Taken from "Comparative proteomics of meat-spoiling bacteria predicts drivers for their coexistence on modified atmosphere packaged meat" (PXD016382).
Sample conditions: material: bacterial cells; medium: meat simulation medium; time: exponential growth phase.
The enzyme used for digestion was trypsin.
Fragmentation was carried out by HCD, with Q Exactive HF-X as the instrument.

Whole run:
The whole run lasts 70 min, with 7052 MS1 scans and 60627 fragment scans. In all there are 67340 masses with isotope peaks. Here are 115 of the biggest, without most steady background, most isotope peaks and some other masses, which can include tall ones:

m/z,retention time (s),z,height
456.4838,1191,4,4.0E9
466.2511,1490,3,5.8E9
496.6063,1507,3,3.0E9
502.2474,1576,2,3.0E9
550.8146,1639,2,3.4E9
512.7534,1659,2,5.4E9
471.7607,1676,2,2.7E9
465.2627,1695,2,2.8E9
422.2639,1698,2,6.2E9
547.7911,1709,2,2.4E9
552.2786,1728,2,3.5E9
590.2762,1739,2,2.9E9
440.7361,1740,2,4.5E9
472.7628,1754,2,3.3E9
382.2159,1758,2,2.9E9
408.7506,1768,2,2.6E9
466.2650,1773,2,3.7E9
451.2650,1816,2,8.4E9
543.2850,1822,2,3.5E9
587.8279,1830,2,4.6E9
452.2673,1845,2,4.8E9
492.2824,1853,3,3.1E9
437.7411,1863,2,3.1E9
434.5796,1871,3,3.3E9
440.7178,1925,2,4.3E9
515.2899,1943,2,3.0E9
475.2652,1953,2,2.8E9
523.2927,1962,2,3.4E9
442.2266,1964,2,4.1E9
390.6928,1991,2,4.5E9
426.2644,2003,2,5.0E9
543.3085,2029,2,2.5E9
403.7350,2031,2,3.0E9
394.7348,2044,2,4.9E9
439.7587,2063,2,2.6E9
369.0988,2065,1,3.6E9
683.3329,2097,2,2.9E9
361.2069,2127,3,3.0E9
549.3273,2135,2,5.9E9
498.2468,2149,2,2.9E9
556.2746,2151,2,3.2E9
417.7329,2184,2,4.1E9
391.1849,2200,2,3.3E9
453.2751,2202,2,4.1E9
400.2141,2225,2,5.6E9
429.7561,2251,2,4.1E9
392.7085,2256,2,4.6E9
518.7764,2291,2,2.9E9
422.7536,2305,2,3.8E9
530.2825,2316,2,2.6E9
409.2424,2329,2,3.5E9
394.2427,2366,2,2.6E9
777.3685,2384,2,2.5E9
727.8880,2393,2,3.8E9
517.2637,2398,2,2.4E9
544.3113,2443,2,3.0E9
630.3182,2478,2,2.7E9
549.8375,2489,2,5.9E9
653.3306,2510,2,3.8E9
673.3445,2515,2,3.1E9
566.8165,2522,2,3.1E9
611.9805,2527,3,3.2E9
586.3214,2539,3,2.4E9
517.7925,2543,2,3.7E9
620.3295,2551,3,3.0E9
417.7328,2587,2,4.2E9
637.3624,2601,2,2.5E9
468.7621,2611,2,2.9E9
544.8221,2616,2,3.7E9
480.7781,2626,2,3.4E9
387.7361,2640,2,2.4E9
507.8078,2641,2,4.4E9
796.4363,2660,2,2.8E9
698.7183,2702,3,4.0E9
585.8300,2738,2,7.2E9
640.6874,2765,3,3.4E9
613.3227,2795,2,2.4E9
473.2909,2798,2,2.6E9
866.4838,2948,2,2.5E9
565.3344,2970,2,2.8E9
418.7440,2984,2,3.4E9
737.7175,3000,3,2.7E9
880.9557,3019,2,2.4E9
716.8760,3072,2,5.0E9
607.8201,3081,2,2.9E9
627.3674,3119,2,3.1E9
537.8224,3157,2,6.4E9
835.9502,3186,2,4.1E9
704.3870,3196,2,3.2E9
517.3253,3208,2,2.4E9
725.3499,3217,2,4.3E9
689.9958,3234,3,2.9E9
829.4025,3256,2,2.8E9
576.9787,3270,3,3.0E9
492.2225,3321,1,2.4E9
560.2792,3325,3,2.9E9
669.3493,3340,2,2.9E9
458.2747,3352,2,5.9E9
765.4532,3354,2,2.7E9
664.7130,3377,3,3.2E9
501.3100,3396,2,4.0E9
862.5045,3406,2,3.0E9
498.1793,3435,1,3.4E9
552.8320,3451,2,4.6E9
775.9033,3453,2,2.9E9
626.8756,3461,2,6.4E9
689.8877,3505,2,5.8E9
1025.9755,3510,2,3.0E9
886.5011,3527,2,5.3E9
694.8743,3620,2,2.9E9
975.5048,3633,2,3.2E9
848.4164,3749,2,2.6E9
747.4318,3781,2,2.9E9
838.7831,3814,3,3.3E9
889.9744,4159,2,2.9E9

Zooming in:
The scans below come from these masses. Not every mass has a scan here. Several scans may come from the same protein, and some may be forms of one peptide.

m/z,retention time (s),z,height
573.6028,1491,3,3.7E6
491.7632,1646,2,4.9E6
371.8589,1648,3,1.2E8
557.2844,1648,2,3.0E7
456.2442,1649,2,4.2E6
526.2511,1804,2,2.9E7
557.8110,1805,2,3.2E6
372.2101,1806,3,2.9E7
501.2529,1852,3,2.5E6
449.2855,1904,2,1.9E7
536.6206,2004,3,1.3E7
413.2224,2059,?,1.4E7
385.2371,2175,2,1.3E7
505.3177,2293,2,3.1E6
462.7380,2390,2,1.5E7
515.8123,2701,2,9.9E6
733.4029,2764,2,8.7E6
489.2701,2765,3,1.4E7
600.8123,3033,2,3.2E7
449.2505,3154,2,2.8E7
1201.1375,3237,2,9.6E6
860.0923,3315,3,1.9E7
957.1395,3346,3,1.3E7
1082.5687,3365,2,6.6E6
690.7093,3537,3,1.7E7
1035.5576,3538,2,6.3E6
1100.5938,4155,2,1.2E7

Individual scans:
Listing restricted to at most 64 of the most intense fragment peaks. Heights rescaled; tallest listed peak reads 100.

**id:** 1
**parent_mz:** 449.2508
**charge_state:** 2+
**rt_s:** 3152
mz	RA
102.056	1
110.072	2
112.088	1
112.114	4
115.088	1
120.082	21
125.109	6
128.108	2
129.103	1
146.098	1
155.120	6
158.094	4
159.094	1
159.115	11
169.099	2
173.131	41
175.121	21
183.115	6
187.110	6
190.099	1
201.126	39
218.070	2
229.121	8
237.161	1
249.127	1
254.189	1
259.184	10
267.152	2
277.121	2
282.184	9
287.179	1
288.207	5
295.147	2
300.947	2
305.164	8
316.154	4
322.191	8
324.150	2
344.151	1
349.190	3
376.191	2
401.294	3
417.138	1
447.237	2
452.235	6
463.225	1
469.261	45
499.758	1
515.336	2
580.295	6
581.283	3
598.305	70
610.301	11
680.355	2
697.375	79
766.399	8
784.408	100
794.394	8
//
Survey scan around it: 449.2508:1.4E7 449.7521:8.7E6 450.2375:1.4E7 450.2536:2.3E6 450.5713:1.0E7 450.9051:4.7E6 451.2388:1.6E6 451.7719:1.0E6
Sequence: LSVEFFR (confident)
Source protein: Ribonuclease J (rnj, A0AB35G180)
Peak assignments: 175.121 is y1, 322.191 is y2, 469.261 is y3, 598.305 is y4, 697.375 is y5, 349.190 is y5 2+, 784.408 is y6, 201.126 is b2, 158.094 is y1-NH3, 305.164 is y2-NH3, 452.235 is y3-NH3, 580.295 is y4-H2O, 581.283 is y4-NH3, 680.355 is y5-NH3, 766.399 is y6-H2O, 183.115 is b2-H2O, 282.184 is b3-H2O, 173.131 is a2, 159.115 is int. SV-CO, 169.099 is int. SV-H2O, 187.110 is int. SV, 229.121 is int. VE, 249.127 is int. EF-CO, 267.152 is int. FF-CO, 277.121 is int. EF, 295.147 is int. FF, 316.154 is int. SVE, 376.191 is int. VEF, 463.225 is int. SVEF, 102.056 is E immonium, 112.088 is R-NH3 immonium, 120.082 is F immonium

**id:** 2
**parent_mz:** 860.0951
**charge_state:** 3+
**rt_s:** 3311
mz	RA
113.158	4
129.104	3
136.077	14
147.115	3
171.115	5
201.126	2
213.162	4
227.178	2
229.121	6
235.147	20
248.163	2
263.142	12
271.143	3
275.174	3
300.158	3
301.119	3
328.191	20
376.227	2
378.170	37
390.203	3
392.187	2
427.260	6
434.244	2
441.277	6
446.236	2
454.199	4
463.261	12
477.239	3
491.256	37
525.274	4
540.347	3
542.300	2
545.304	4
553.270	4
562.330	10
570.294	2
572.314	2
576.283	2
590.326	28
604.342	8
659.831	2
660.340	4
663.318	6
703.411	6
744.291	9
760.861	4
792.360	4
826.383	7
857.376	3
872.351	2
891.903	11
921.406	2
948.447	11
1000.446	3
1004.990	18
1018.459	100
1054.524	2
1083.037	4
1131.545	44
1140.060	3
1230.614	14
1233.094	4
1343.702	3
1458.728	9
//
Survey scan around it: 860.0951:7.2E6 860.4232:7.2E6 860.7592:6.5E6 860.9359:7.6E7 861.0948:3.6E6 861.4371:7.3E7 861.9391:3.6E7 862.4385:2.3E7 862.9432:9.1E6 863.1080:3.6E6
Sequence: IGENGVLLMMSDSTNAERPEWTK (confident)
Source protein: Ribonuclease J (rnj, A0AB35G180)
Peak assignments: 147.115 is y1, 248.163 is y2, 434.244 is y3, 660.340 is y5, 659.831 is y11 2+, 760.861 is y13 2+, 826.383 is y14 2+, 891.903 is y15 2+, 948.447 is y16 2+, 1004.990 is y17 2+, 1054.524 is y18 2+, 1083.037 is y19 2+, 1140.060 is y20 2+, 1233.094 is y22 2+, 171.115 is b2, 300.158 is b3, 570.294 is b6, 129.104 is y1-H2O, 1131.545 is y20-NH3 2+, 454.199 is b5-NH3, 553.270 is b6-NH3, 542.300 is a6, 271.143 is int. NGV, 301.119 is int. GEN

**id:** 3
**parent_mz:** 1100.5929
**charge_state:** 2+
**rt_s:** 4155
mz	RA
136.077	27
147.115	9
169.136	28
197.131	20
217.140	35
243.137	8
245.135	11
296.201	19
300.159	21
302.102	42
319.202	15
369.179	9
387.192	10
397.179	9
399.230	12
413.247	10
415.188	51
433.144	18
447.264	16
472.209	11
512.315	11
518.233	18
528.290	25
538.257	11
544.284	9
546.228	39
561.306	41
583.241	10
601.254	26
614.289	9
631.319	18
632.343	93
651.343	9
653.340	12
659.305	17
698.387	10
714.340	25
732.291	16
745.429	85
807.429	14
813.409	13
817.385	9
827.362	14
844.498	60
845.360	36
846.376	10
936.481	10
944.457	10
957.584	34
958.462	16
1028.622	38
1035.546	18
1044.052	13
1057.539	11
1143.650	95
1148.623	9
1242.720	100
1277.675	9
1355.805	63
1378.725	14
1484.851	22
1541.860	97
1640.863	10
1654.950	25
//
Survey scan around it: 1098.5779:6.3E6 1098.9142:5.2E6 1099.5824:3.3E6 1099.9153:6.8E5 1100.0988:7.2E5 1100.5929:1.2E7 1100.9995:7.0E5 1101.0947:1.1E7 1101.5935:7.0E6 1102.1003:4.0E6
Sequence: LSYPVVYTEIVEGVIFEDK (probable)
Source protein: Ribonuclease Z (rnz, A0A9Q3SW69)
Peak assignments: 147.115 is y1, 538.257 is y4, 651.343 is y5, 807.429 is y7, 936.481 is y8, 1035.546 is y9, 1148.623 is y10, 1277.675 is y11, 1378.725 is y12, 1640.863 is y14, 1044.052 is y18 2+, 136.077 is Y immonium

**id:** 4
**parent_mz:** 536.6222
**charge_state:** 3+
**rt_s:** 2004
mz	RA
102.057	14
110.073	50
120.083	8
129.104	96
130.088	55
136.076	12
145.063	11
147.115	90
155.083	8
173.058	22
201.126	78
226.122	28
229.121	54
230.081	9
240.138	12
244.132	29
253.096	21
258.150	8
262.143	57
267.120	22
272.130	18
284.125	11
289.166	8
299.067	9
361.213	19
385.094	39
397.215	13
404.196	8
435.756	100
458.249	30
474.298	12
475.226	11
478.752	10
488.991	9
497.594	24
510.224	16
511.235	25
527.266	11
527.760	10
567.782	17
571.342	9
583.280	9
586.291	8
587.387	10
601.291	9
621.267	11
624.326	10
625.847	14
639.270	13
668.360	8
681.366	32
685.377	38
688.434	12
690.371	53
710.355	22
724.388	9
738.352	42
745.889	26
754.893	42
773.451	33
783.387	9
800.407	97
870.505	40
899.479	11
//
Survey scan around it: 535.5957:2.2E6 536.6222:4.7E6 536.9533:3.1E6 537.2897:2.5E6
Sequence: VEEKDHPGELLVDK (confident)
Source protein: Ribonuclease Z (rnz, A0A9Q3SW69)
Peak assignments: 147.115 is y1, 262.143 is y2, 361.213 is y3, 474.298 is y4, 587.387 is y5, 773.451 is y7, 870.505 is y8, 435.756 is y8 2+, 625.847 is y11 2+, 690.371 is y12 2+, 754.893 is y13 2+, 229.121 is b2, 601.291 is b5, 738.352 is b6, 511.235 is b9 2+, 567.782 is b10 2+, 624.326 is b11 2+, 129.104 is y1-H2O, 130.088 is y1-NH3, 244.132 is y2-H2O, 681.366 is y12-H2O 2+, 745.889 is y13-H2O 2+, 583.280 is b5-H2O, 201.126 is a2, 710.355 is a6, 155.083 is int. PG, 240.138 is int. EK-H2O, 253.096 is int. DH, 258.150 is int. EK, 397.215 is int. PGEL, 102.057 is E immonium, 110.073 is H immonium

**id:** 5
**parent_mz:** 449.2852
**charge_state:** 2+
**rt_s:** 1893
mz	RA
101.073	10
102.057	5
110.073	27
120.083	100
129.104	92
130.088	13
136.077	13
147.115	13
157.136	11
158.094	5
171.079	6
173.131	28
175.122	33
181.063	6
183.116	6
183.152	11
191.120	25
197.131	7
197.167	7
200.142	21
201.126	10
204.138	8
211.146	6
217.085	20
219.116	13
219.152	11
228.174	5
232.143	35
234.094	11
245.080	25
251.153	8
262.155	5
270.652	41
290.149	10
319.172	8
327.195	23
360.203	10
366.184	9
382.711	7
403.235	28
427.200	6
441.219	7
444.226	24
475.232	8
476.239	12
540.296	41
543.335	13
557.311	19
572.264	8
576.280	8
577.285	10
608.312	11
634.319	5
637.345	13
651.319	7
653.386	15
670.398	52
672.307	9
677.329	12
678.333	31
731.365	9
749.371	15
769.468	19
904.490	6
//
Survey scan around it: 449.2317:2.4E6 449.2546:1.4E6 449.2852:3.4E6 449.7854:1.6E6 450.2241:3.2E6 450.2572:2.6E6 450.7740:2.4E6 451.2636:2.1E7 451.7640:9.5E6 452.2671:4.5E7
Sequence: KVILPDGR (confident)
Source protein: Ribonuclease Z (rnz, A0A9Q3SW69)
Peak assignments: 175.122 is y1, 232.143 is y2, 444.226 is y4, 557.311 is y5, 670.398 is y6, 769.468 is y7, 228.174 is b2, 158.094 is y1-NH3, 427.200 is y4-NH3, 211.146 is b2-NH3

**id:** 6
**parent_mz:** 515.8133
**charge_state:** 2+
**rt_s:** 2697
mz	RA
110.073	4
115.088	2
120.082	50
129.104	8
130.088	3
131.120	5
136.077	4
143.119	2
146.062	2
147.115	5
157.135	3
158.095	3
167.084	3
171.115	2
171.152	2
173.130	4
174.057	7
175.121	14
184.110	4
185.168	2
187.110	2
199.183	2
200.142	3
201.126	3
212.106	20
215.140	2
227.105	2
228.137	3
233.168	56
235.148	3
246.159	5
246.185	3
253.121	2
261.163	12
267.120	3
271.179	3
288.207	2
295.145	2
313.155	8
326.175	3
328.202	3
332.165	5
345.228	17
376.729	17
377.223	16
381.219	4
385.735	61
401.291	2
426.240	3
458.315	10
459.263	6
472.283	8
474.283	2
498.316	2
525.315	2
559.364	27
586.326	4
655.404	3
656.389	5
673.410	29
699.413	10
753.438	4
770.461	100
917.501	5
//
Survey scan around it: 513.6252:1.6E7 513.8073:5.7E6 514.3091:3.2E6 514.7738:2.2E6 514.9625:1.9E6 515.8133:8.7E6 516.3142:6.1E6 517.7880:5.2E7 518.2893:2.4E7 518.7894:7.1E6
Sequence: IFPNTIVAR (confident)
Source protein: a variant or close relative of Ribonuclease Z (rnz, A0A9Q3SW69)
Peak assignments: 175.121 is y1, 246.159 is y2, 345.228 is y3, 458.315 is y4, 559.364 is y5, 673.410 is y6, 770.461 is y7, 385.735 is y7 2+, 261.163 is b2, 158.095 is y1-NH3, 328.202 is y3-NH3, 271.179 is y5-H2O 2+, 655.404 is y6-H2O, 753.438 is y7-NH3, 376.729 is y7-H2O 2+, 377.223 is y7-NH3 2+, 233.168 is a2, 143.119 is int. VA-CO, 171.115 is int. VA, 184.110 is int. PN-CO, 212.106 is int. PN, 215.140 is int. TI, 295.145 is int. PNT-H2O, 313.155 is int. PNT, 426.240 is int. PNTI, 120.082 is F immonium

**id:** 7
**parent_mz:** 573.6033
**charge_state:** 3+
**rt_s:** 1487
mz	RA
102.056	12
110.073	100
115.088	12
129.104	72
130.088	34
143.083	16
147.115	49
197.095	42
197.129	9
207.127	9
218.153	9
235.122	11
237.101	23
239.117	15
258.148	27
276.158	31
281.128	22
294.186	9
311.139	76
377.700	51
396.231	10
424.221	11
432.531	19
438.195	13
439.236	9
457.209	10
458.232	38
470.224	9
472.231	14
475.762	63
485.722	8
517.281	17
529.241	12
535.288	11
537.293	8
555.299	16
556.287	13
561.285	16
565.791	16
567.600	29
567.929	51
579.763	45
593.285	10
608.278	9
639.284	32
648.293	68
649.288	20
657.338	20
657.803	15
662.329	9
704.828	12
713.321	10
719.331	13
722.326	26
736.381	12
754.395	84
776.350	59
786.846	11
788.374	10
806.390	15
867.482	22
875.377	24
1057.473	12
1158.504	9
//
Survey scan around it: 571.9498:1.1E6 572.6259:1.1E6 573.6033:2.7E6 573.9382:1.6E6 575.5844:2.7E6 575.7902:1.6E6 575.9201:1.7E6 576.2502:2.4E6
Sequence: VN[Ammonia-loss]NIHTSGHGGQEEEK (likely) / VNN[Ammonia-loss]IHTSGHGGQEEEK (unlikely)
The fragments leave the site open.
Source protein: Ribonuclease J (rnj, A0AB35G180), if the peptide is right
Peak assignments, taking the likeliest candidate: 147.115 is y1, 276.158 is y2, 719.331 is y6, 776.350 is y7, 457.209 is y8 2+, 485.722 is y9 2+, 1057.473 is y10, 1158.504 is y11, 579.763 is y11 2+, 648.293 is y12 2+, 704.828 is y13 2+, 470.224 is y13 3+, 197.095 is b2, 311.139 is b3, 424.221 is b4, 561.285 is b5, 662.329 is b6, 806.390 is b8, 472.231 is b9 2+, 593.285 is b12 2+, 657.803 is b13 2+, 722.326 is b14 2+, 786.846 is b15 2+, 129.104 is y1-H2O, 130.088 is y1-NH3, 258.148 is y2-H2O, 639.284 is y12-H2O 2+, 788.374 is b8-H2O, 649.288 is b13-NH3 2+, 713.321 is b14-H2O 2+, 396.231 is a4, 567.600 is parent-H2O 3+, 567.929 is parent-NH3 3+, 239.117 is int. HT, 439.236 is int. IHTS, 102.056 is E immonium, 110.073 is H immonium

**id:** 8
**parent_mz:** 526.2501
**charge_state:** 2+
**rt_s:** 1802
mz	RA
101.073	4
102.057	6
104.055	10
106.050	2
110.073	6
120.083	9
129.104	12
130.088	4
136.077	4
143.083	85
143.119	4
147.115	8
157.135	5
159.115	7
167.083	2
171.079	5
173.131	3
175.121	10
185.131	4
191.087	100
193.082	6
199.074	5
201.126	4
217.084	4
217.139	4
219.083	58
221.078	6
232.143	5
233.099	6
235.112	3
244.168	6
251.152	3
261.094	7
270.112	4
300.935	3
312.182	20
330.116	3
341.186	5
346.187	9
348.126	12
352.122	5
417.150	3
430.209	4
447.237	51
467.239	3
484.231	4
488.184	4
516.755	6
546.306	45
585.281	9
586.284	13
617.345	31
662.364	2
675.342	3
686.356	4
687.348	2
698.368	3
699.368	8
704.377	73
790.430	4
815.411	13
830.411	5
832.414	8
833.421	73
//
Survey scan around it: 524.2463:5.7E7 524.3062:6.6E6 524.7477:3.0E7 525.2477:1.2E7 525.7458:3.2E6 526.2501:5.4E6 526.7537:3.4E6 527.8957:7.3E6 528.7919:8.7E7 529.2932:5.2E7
Sequence: SMESAVTNGR (confident)
Source protein: Ribonuclease J (rnj, A0AB35G180)
Peak assignments: 175.121 is y1, 232.143 is y2, 346.187 is y3, 447.237 is y4, 546.306 is y5, 617.345 is y6, 704.377 is y7, 833.421 is y8, 219.083 is b2, 348.126 is b3, 430.209 is y4-NH3, 687.348 is y7-NH3, 815.411 is y8-H2O, 330.116 is b3-H2O, 417.150 is b4-H2O, 488.184 is b5-H2O, 191.087 is a2, 173.131 is int. VT-CO, 199.074 is int. ES-H2O, 201.126 is int. VT, 217.084 is int. ES, 233.099 is int. ME-CO, 261.094 is int. ME, 102.057 is E immonium, 104.055 is M immonium

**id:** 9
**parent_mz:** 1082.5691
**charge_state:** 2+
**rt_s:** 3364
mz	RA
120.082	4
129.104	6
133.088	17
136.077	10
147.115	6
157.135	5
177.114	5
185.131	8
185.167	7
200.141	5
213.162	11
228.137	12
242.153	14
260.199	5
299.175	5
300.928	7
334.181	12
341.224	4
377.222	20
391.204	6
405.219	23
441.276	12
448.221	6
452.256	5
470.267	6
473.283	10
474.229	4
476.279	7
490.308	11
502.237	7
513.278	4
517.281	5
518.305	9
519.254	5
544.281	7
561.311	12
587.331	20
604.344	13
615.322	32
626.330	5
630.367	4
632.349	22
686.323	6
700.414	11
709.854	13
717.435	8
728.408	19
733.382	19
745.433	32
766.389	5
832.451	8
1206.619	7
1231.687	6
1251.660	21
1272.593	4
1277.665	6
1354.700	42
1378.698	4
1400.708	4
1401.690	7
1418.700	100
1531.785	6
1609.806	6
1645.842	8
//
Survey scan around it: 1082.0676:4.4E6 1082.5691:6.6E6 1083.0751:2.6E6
Sequence: ALGYLNIPDNM[Oxidation]LVEQSEIK at M+1 (confident)
Source protein: Ribonuclease J (rnj, A0AB35G180)
Peak assignments: 147.115 is y1, 260.199 is y2, 476.279 is y4, 733.382 is y6, 832.451 is y7, 1206.619 is y10, 1418.700 is y12, 709.854 is y12 2+, 1531.785 is y13, 1645.842 is y14, 185.131 is b2, 242.153 is b3, 405.219 is b4, 518.305 is b5, 632.349 is b6, 745.433 is b7, 129.104 is y1-H2O, 1354.700 is y12-CH4SO, 615.322 is b6-NH3, 728.408 is b7-NH3, 157.135 is a2, 377.222 is a4, 490.308 is a5, 717.435 is a7, 185.167 is int. LV-CO, 200.141 is int. LN-CO, 213.162 is int. LV, 228.137 is int. LN, 334.181 is int. LGY, 341.224 is int. LNI, 391.204 is int. YLN, 470.267 is int. LVEQ, 686.323 is int. PDNM[Oxidation]LV, 136.077 is Y immonium

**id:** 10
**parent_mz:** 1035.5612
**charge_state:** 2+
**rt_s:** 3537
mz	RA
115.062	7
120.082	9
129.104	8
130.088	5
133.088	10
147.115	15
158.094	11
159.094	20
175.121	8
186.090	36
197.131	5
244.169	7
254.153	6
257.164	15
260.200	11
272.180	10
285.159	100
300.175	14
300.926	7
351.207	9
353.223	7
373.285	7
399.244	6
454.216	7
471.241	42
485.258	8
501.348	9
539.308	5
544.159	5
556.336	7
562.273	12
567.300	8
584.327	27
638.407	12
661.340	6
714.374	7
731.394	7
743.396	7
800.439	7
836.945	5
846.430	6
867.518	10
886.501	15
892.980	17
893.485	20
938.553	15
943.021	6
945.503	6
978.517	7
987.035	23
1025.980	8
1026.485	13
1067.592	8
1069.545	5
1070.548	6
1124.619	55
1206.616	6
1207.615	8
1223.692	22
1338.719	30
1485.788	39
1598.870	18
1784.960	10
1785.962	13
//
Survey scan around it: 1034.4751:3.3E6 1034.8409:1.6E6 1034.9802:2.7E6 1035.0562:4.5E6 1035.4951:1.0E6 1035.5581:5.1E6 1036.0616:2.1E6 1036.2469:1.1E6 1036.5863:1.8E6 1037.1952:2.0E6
Sequence: NAVWLFDVGEATQHQILK at M+1 (confident)
Source protein: Ribonuclease Z (rnz, A0A9Q3SW69)
Peak assignments: 147.115 is y1, 260.200 is y2, 373.285 is y3, 501.348 is y4, 638.407 is y5, 867.518 is y7, 938.553 is y8, 1067.592 is y9, 1124.619 is y10, 1223.692 is y11, 1338.719 is y12, 1485.788 is y13, 743.396 is y13 2+, 1598.870 is y14, 1784.960 is y15, 892.980 is y15 2+, 186.090 is b2, 285.159 is b3, 471.241 is b4, 584.327 is b5, 731.394 is b6, 846.430 is b7, 945.503 is b8, 129.104 is y1-H2O, 130.088 is y1-NH3, 454.216 is b4-NH3, 567.300 is b5-NH3, 714.374 is b6-NH3, 158.094 is a2, 257.164 is a3, 272.180 is int. WL-CO, 300.175 is int. WL, 399.244 is int. VWL, 562.273 is int. WLFD, 120.082 is F immonium, 159.094 is W immonium, 893.485 is y15 2+ isotope, 1785.962 is y15 isotope

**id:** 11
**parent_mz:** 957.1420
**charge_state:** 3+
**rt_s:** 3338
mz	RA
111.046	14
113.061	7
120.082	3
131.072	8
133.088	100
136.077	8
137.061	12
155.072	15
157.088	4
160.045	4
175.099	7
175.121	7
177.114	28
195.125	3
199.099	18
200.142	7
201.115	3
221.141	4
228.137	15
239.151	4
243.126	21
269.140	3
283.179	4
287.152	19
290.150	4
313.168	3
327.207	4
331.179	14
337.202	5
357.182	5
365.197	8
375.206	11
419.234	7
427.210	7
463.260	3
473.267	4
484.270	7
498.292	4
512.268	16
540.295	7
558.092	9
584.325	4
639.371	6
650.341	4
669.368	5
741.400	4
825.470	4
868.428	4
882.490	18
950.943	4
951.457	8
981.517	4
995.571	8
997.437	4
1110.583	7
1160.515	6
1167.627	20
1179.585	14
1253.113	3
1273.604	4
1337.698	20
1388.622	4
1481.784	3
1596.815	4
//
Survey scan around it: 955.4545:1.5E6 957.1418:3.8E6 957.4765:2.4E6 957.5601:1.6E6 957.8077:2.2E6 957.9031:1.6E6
Sequence: VAGHFPGDDTYIDGSGIGDIGSVVLHDR (confident)
Source protein: Ribonuclease J (rnj, A0AB35G180)
Peak assignments: 175.121 is y1, 290.150 is y2, 427.210 is y3, 540.295 is y4, 639.371 is y5, 825.470 is y7, 882.490 is y8, 995.571 is y9, 498.292 is y9 2+, 1167.627 is y11, 669.368 is y13 2+, 1481.784 is y15, 741.400 is y15 2+, 1596.815 is y16, 1179.585 is y23 2+, 1253.113 is y24 2+, 228.137 is b3, 365.197 is b4, 512.268 is b5, 1160.515 is b11, 1273.604 is b12, 1388.622 is b13, 200.142 is a3, 337.202 is a4, 484.270 is a5, 951.457 is parent-NH3 3+, 120.082 is F immonium, 136.077 is Y immonium

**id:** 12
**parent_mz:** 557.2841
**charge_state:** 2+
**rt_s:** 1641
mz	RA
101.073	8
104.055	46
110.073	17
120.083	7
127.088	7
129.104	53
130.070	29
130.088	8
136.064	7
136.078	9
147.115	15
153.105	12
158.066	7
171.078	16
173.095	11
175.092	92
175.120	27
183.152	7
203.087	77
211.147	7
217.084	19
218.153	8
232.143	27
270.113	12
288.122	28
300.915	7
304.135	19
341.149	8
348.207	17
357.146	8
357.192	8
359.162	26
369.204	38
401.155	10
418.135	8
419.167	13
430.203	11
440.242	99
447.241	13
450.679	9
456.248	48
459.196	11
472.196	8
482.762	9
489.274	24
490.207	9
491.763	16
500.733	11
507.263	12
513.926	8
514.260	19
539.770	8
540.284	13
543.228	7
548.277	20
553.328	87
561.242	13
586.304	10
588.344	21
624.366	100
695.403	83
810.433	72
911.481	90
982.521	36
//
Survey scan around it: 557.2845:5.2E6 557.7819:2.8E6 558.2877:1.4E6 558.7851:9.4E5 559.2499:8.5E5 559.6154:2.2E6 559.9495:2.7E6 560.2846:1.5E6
Sequence: MATDAAIAHGR (confident)
Source protein: Ribonuclease J (rnj, A0AB35G180)
Peak assignments: 175.120 is y1, 232.143 is y2, 369.204 is y3, 440.242 is y4, 553.328 is y5, 624.366 is y6, 695.403 is y7, 348.207 is y7 2+, 810.433 is y8, 911.481 is y9, 456.248 is y9 2+, 982.521 is y10, 491.763 is y10 2+, 203.087 is b2, 304.135 is b3, 419.167 is b4, 490.207 is b5, 561.242 is b6, 447.241 is y9-H2O 2+, 482.762 is y10-H2O 2+, 401.155 is b4-H2O, 472.196 is b5-H2O, 543.228 is b6-H2O, 175.092 is a2, 548.277 is parent-H2O 2+, 173.095 is int. AT, 217.084 is int. TD, 270.113 is int. ATD-H2O, 288.122 is int. ATD, 359.162 is int. ATDA, 104.055 is M immonium, 110.073 is H immonium

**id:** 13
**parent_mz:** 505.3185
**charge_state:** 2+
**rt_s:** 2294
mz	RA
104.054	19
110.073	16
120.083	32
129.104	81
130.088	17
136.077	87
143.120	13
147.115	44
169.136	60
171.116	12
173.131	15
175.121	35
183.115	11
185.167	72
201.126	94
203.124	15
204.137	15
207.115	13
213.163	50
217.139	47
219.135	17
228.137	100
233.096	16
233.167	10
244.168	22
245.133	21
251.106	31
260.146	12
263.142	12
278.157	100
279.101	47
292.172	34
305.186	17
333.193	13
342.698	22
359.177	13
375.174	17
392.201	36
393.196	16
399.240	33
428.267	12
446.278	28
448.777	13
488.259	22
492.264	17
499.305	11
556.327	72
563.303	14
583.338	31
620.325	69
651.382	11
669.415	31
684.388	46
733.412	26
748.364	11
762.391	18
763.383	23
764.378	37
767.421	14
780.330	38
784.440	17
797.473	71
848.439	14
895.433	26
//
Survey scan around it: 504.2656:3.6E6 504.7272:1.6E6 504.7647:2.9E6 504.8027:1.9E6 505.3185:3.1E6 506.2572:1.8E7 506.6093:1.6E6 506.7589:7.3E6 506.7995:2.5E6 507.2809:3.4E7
Sequence: LVLTHLSAR (confident)
Source protein: Ribonuclease Z (rnz, A0A9Q3SW69)
Peak assignments: 175.121 is y1, 333.193 is y3, 446.278 is y4, 583.338 is y5, 292.172 is y5 2+, 684.388 is y6, 342.698 is y6 2+, 797.473 is y7, 399.240 is y7 2+, 448.777 is y8 2+, 213.163 is b2, 428.267 is y4-H2O, 185.167 is a2, 110.073 is H immonium

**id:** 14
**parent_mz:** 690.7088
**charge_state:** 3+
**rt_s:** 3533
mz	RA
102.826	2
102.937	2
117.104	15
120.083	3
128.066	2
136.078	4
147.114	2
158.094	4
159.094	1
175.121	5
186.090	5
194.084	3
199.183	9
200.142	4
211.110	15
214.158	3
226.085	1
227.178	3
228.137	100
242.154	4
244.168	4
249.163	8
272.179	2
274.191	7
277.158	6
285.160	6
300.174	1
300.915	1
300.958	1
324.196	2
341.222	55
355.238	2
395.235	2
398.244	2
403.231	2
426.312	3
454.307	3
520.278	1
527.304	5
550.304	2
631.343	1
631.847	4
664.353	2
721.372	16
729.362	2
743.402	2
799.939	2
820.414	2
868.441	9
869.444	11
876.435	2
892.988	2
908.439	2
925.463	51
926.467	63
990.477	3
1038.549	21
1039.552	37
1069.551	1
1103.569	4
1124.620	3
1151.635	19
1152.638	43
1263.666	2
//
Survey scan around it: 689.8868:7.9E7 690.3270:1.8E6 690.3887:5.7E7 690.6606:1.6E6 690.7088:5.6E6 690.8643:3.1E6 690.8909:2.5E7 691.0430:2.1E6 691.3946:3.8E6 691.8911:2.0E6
Sequence: NAVWLFDVGEATQHQILK at M+1 (likely)
Source protein: Ribonuclease Z (rnz, A0A9Q3SW69), if the peptide is right
Peak assignments: 147.114 is y1, 1124.620 is y10, 743.402 is y13 2+, 799.939 is y14 2+, 892.988 is y15 2+, 186.090 is b2, 285.160 is b3, 158.094 is a2, 120.083 is F immonium, 159.094 is W immonium

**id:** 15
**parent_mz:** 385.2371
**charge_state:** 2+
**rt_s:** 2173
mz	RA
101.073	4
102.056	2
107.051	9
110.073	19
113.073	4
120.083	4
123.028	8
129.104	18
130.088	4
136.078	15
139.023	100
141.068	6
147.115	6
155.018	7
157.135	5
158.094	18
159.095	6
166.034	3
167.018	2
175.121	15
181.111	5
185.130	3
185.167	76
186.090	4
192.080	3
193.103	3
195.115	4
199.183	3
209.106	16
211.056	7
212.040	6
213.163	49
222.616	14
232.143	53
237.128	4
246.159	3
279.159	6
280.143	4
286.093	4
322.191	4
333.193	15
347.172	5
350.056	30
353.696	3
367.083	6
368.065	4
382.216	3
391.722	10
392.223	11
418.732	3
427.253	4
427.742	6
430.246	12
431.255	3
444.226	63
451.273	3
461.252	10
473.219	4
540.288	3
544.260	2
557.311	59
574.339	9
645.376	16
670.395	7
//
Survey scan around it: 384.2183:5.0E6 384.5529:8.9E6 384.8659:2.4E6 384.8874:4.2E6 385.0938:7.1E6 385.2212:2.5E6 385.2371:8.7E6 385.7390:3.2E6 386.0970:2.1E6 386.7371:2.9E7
Relative to scan 5, the neutral mass is about 128.10 Da lighter. Recurring here: scan 5's y1, y2, y4, y5 and y6.
Sequence: VILPDGR (confident)
Source protein: Ribonuclease Z (rnz, A0A9Q3SW69)
Peak assignments: 175.121 is y1, 232.143 is y2, 347.172 is y3, 444.226 is y4, 222.616 is y4 2+, 557.311 is y5, 279.159 is y5 2+, 670.395 is y6, 213.163 is b2, 158.094 is y1-NH3, 540.288 is y5-NH3, 185.167 is a2

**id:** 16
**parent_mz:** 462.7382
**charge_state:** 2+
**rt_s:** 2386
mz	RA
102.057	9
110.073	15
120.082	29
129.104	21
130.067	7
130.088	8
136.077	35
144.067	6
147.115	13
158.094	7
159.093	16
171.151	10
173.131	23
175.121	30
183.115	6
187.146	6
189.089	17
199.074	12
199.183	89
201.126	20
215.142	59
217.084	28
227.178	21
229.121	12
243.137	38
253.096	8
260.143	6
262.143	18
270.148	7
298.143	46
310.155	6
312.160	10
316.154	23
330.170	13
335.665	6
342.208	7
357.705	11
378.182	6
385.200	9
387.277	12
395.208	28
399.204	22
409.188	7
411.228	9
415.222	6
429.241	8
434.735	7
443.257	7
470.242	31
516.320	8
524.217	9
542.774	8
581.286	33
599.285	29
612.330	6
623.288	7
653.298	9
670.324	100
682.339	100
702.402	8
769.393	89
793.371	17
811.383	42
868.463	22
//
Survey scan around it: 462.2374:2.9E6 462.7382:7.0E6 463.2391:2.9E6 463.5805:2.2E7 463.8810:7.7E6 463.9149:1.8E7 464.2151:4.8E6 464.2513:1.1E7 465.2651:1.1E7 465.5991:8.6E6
Sequence: IETWGYR (confident)
Source protein: Ribonuclease Z (rnz, A0A9Q3SW69)
Peak assignments: 175.121 is y1, 395.208 is y3, 581.286 is y4, 682.339 is y5, 811.383 is y6, 243.137 is b2, 158.094 is y1-NH3, 378.182 is y3-NH3, 793.371 is y6-H2O, 215.142 is a2, 102.057 is E immonium, 136.077 is Y immonium, 159.093 is W immonium

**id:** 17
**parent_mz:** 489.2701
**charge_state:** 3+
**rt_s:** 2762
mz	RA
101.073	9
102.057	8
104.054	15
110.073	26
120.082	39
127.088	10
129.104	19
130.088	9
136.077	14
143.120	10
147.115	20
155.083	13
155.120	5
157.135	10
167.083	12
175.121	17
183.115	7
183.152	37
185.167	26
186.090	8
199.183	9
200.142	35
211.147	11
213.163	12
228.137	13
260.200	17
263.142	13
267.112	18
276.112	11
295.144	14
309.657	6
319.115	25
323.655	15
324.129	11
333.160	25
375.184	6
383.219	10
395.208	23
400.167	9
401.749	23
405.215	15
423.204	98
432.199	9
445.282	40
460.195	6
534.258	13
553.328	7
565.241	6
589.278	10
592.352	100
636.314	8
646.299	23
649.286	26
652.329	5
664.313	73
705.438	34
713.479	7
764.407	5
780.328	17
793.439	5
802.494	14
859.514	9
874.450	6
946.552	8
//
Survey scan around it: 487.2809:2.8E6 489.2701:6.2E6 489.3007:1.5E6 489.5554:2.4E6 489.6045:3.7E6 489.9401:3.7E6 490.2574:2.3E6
Sequence: HEGVPSGPIFGQLK (confident)
Source protein: Ribonuclease Z (rnz, A0A9Q3SW69)
Peak assignments: 147.115 is y1, 260.200 is y2, 445.282 is y4, 592.352 is y5, 705.438 is y6, 802.494 is y7, 401.749 is y7 2+, 859.514 is y8, 946.552 is y9, 267.112 is b2, 423.204 is b4, 664.313 is b7, 874.450 is b9, 129.104 is y1-H2O, 130.088 is y1-NH3, 589.278 is b6-H2O, 295.144 is b6-H2O 2+, 646.299 is b7-H2O, 323.655 is b7-H2O 2+, 395.208 is a4, 636.314 is a7, 127.088 is int. GP-CO, 155.083 is int. GP, 183.152 is int. PI-CO, 186.090 is int. GQ, 211.147 is int. PI, 333.160 is int. FGQ, 101.073 is Q immonium, 102.057 is E immonium, 110.073 is H immonium, 120.082 is F immonium

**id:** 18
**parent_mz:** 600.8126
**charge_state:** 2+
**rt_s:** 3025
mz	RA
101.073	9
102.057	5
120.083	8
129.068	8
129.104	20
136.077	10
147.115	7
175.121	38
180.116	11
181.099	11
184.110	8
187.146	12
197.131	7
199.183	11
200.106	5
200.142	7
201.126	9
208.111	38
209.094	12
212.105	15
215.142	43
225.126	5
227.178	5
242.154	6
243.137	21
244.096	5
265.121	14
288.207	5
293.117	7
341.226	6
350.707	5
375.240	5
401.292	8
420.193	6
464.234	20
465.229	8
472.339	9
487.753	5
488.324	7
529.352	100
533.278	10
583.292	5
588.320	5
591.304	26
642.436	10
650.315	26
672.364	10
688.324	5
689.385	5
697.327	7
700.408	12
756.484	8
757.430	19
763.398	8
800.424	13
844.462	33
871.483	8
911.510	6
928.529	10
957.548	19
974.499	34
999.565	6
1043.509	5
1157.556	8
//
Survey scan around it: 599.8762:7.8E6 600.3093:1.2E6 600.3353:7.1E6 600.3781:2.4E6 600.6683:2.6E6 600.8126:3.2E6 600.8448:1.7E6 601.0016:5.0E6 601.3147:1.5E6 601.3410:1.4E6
Sequence: QPPNLWSMAR at M+1 (confident)
Source protein: Ribonuclease J (rnj, A0AB35G180)
Peak assignments: 175.121 is y1, 464.234 is y4, 650.315 is y5, 763.398 is y6, 974.499 is y8, 487.753 is y8 2+, 208.111 is b2-H2O, 209.094 is b2-NH3, 420.193 is b4-NH3, 533.278 is b5-NH3, 101.073 is a1, 591.304 is parent-H2O 2+

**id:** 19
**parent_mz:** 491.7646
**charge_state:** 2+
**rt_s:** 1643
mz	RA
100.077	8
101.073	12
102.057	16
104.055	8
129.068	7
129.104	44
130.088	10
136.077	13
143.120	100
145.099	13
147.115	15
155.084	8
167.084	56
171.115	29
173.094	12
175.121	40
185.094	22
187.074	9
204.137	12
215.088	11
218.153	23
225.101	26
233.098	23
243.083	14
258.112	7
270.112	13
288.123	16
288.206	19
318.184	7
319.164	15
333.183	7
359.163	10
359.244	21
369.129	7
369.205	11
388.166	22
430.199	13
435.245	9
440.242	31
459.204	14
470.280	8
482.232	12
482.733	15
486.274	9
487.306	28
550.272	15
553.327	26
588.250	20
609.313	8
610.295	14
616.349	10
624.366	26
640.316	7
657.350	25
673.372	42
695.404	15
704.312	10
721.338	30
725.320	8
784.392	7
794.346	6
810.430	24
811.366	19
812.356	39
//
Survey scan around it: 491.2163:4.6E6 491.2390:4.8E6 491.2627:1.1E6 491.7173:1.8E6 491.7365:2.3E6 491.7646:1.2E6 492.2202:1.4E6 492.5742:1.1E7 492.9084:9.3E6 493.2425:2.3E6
Compared with scan 12, this peptide measures about 131.04 Da lighter. The two peak together, so the shorter may have broken off the longer in the ion source. Shared peaks include scan 12's y1, y3, y4, y5, y6, y7 and y8. Moved by the same mass: scan 12's b3 to 173.094 (b2 here), b4 to 288.123 (b3 here), b5 to 359.163 (b4 here), b6 to 430.199 (b5 here).
Sequence: ATDAAIAHGR (confident)
Source protein: Ribonuclease J (rnj, A0AB35G180)
Peak assignments: 175.121 is y1, 369.205 is y3, 440.242 is y4, 553.327 is y5, 624.366 is y6, 695.404 is y7, 810.430 is y8, 173.094 is b2, 288.123 is b3, 359.163 is b4, 430.199 is b5, 155.084 is b2-H2O, 270.112 is b3-H2O, 145.099 is a2, 258.112 is int. DAA

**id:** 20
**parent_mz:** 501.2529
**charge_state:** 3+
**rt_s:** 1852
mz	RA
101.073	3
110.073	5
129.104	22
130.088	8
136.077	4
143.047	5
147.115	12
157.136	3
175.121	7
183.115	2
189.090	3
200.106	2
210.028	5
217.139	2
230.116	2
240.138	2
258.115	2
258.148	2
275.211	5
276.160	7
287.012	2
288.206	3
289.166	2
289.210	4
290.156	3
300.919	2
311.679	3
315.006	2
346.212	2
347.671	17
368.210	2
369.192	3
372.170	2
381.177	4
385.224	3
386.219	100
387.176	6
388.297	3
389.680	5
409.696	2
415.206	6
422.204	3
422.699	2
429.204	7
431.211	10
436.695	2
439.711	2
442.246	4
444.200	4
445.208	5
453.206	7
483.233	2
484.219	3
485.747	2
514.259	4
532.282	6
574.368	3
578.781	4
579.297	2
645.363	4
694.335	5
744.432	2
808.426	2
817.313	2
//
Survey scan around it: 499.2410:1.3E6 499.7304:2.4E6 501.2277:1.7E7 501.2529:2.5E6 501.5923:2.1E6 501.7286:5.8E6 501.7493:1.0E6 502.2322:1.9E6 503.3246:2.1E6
Sequence: RLDGHDYIGEAQK (probable)
Source protein: Ribonuclease Z (rnz, A0A9Q3SW69)
Peak assignments: 147.115 is y1, 346.212 is y3, 532.282 is y5, 645.363 is y6, 808.426 is y7, 385.224 is b3, 442.246 is b4, 290.156 is b5 2+, 694.335 is b6, 347.671 is b6 2+, 429.204 is b7 2+, 485.747 is b8 2+, 514.259 is b9 2+, 578.781 is b10 2+, 129.104 is y1-H2O, 130.088 is y1-NH3, 258.148 is y2-NH3, 101.073 is Q immonium, 110.073 is H immonium, 136.077 is Y immonium

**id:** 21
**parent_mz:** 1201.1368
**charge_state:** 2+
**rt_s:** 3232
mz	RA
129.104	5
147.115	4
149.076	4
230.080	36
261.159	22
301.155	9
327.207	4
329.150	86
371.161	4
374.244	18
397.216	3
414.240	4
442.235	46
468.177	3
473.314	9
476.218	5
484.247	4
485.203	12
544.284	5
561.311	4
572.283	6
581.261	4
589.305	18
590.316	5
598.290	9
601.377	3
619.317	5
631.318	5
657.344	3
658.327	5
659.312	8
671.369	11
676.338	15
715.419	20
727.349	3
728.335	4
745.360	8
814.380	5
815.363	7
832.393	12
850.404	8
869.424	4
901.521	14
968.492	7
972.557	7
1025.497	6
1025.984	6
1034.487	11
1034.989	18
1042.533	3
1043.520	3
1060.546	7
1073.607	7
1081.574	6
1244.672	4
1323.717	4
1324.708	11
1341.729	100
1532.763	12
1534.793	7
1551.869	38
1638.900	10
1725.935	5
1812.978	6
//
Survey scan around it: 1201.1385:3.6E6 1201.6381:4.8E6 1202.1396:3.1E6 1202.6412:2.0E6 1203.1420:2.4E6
Sequence: DNVIFSSSPIPGNTASVNQVINK (confident)
Source protein: Ribonuclease J (rnj, A0AB35G180)
Peak assignments: 147.115 is y1, 261.159 is y2, 374.244 is y3, 473.314 is y4, 601.377 is y5, 715.419 is y6, 901.521 is y8, 972.557 is y9, 1073.607 is y10, 1244.672 is y12, 1341.729 is y13, 671.369 is y13 2+, 1551.869 is y15, 1638.900 is y16, 1725.935 is y17, 1812.978 is y18, 230.080 is b2, 329.150 is b3, 442.235 is b4, 589.305 is b5, 676.338 is b6, 850.404 is b8, 1060.546 is b10, 129.104 is y1-H2O, 1323.717 is y13-H2O, 1324.708 is y13-NH3, 572.283 is b5-NH3, 658.327 is b6-H2O, 659.312 is b6-NH3, 745.360 is b7-H2O, 832.393 is b8-H2O, 1042.533 is b10-H2O, 1043.520 is b10-NH3, 301.155 is a3, 414.240 is a4, 561.311 is a5, 327.207 is int. NVI

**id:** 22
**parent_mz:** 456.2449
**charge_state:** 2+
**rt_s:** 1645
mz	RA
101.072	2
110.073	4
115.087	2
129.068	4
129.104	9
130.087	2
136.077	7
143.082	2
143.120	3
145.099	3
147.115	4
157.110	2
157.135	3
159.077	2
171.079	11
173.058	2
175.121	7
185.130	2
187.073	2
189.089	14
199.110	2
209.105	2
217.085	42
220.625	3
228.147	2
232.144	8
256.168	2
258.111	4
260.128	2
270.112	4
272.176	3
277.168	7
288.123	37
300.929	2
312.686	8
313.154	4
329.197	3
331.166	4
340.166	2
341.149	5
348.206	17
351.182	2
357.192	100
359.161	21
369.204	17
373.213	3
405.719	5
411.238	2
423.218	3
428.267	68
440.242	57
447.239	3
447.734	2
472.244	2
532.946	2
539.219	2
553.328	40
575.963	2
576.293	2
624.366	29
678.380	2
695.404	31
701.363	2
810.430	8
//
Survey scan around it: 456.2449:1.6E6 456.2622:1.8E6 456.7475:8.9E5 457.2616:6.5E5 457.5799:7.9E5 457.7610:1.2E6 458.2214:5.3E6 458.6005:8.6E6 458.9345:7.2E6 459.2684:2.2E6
Compared with scan 19, this peptide measures about 71.04 Da lighter. Shared peaks include that scan's y1, y3, y4, y5, y6, y7 and y8. Shifted by that mass: scan 19's b3 to 217.085 (b2 here), b4 to 288.123 (b3 here), b5 to 359.161 (b4 here).
Sequence: TDAAIAHGR (confident)
Source protein: Ribonuclease J (rnj, A0AB35G180)
Peak assignments: 175.121 is y1, 232.144 is y2, 369.204 is y3, 440.242 is y4, 220.625 is y4 2+, 553.328 is y5, 277.168 is y5 2+, 624.366 is y6, 312.686 is y6 2+, 695.404 is y7, 348.206 is y7 2+, 810.430 is y8, 405.719 is y8 2+, 217.085 is b2, 288.123 is b3, 359.161 is b4, 472.244 is b5, 157.110 is y1-H2O, 423.218 is y4-NH3, 678.380 is y7-NH3, 270.112 is b3-H2O, 341.149 is b4-H2O, 189.089 is a2, 260.128 is a3, 331.166 is a4, 447.239 is parent-H2O 2+, 447.734 is parent-NH3 2+, 115.087 is int. AA-CO, 143.082 is int. AA, 157.135 is int. AI-CO, 159.077 is int. DA-CO, 185.130 is int. AI, 187.073 is int. DA, 209.105 is int. AH, 256.168 is int. AAI, 258.111 is int. DAA, 110.073 is H immonium

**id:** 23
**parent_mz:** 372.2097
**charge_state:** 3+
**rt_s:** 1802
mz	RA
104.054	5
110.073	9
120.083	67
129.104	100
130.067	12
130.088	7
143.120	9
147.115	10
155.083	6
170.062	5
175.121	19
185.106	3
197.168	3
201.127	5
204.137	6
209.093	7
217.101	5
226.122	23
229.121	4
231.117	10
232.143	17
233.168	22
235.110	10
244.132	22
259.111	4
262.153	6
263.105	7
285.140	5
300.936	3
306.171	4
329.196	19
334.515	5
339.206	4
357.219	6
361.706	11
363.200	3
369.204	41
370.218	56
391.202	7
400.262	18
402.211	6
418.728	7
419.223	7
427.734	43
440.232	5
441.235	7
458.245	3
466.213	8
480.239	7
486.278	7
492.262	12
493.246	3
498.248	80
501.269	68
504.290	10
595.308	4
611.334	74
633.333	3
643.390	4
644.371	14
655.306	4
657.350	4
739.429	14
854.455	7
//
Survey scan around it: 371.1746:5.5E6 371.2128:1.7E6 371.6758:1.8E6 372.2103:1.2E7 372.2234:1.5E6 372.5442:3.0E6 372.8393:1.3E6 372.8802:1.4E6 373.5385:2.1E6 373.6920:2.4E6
Sequence: IFDKIEHGR (confident)
Source protein: Ribonuclease J (rnj, A0AB35G180)
Peak assignments: 175.121 is y1, 232.143 is y2, 369.204 is y3, 185.106 is y3 2+, 498.248 is y4, 611.334 is y5, 306.171 is y5 2+, 739.429 is y6, 370.218 is y6 2+, 854.455 is y7, 427.734 is y7 2+, 501.269 is y8 2+, 334.515 is y8 3+, 504.290 is b4, 480.239 is y4-H2O, 361.706 is y6-NH3 2+, 418.728 is y7-H2O 2+, 419.223 is y7-NH3 2+, 492.262 is y8-H2O 2+, 486.278 is b4-H2O, 244.132 is b4-NH3 2+, 233.168 is a2, 235.110 is int. FD-CO, 263.105 is int. FD, 357.219 is int. DKI, 391.202 is int. FDK, 110.073 is H immonium, 120.083 is F immonium

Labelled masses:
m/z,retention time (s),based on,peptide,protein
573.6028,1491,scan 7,VN[Ammonia-loss]NIHTSGHGGQEEEK (uncertain),"rnj, if the peptide is right"
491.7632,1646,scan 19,ATDAAIAHGR,rnj
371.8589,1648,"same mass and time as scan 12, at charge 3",MATDAAIAHGR,rnj
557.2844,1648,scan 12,MATDAAIAHGR,rnj
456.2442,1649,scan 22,TDAAIAHGR,rnj
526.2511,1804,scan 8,SMESAVTNGR,rnj
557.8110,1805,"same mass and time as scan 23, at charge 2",IFDKIEHGR,rnj
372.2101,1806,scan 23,IFDKIEHGR,rnj
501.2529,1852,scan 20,RLDGHDYIGEAQK,rnz
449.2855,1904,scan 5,KVILPDGR,rnz
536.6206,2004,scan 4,VEEKDHPGELLVDK,rnz
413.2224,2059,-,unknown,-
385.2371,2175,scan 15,VILPDGR,rnz
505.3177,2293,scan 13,LVLTHLSAR,rnz
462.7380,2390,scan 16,IETWGYR,rnz
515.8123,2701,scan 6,IFPNTIVAR,a variant or close relative of rnz
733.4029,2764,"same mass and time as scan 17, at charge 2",HEGVPSGPIFGQLK,rnz
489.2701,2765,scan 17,HEGVPSGPIFGQLK,rnz
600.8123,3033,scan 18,QPPNLWSMAR at M+1,rnj
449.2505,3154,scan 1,LSVEFFR,rnj
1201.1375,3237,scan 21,DNVIFSSSPIPGNTASVNQVINK,rnj
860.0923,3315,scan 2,IGENGVLLMMSDSTNAERPEWTK,rnj
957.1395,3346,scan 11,VAGHFPGDDTYIDGSGIGDIGSVVLHDR,rnj
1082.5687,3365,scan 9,ALGYLNIPDNM[Oxidation]LVEQSEIK at M+1,rnj
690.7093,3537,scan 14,NAVWLFDVGEATQHQILK at M+1 (uncertain),"rnz, if the peptide is right"
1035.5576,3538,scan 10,NAVWLFDVGEATQHQILK at M+1,rnz
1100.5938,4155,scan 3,LSYPVVYTEIVEGVIFEDK,rnz

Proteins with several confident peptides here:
- Scans 1, 2, 8, 9, 11, 12, 18, 19, 21, 22 and 23: 11 peptides of Ribonuclease J (rnj, A0AB35G180). These scans cover residues 136-142, 178-210, 222-230, 245-255, 263-291, 330-352 and 436-463 of its 560 residues. Scan 7 may belong here too.
- Scans 3, 4, 5, 6, 10, 13, 15, 16, 17 and 20: 10 peptides of Ribonuclease Z (rnz, A0A9Q3SW69) or of its close relatives. Scan 14 may belong here too.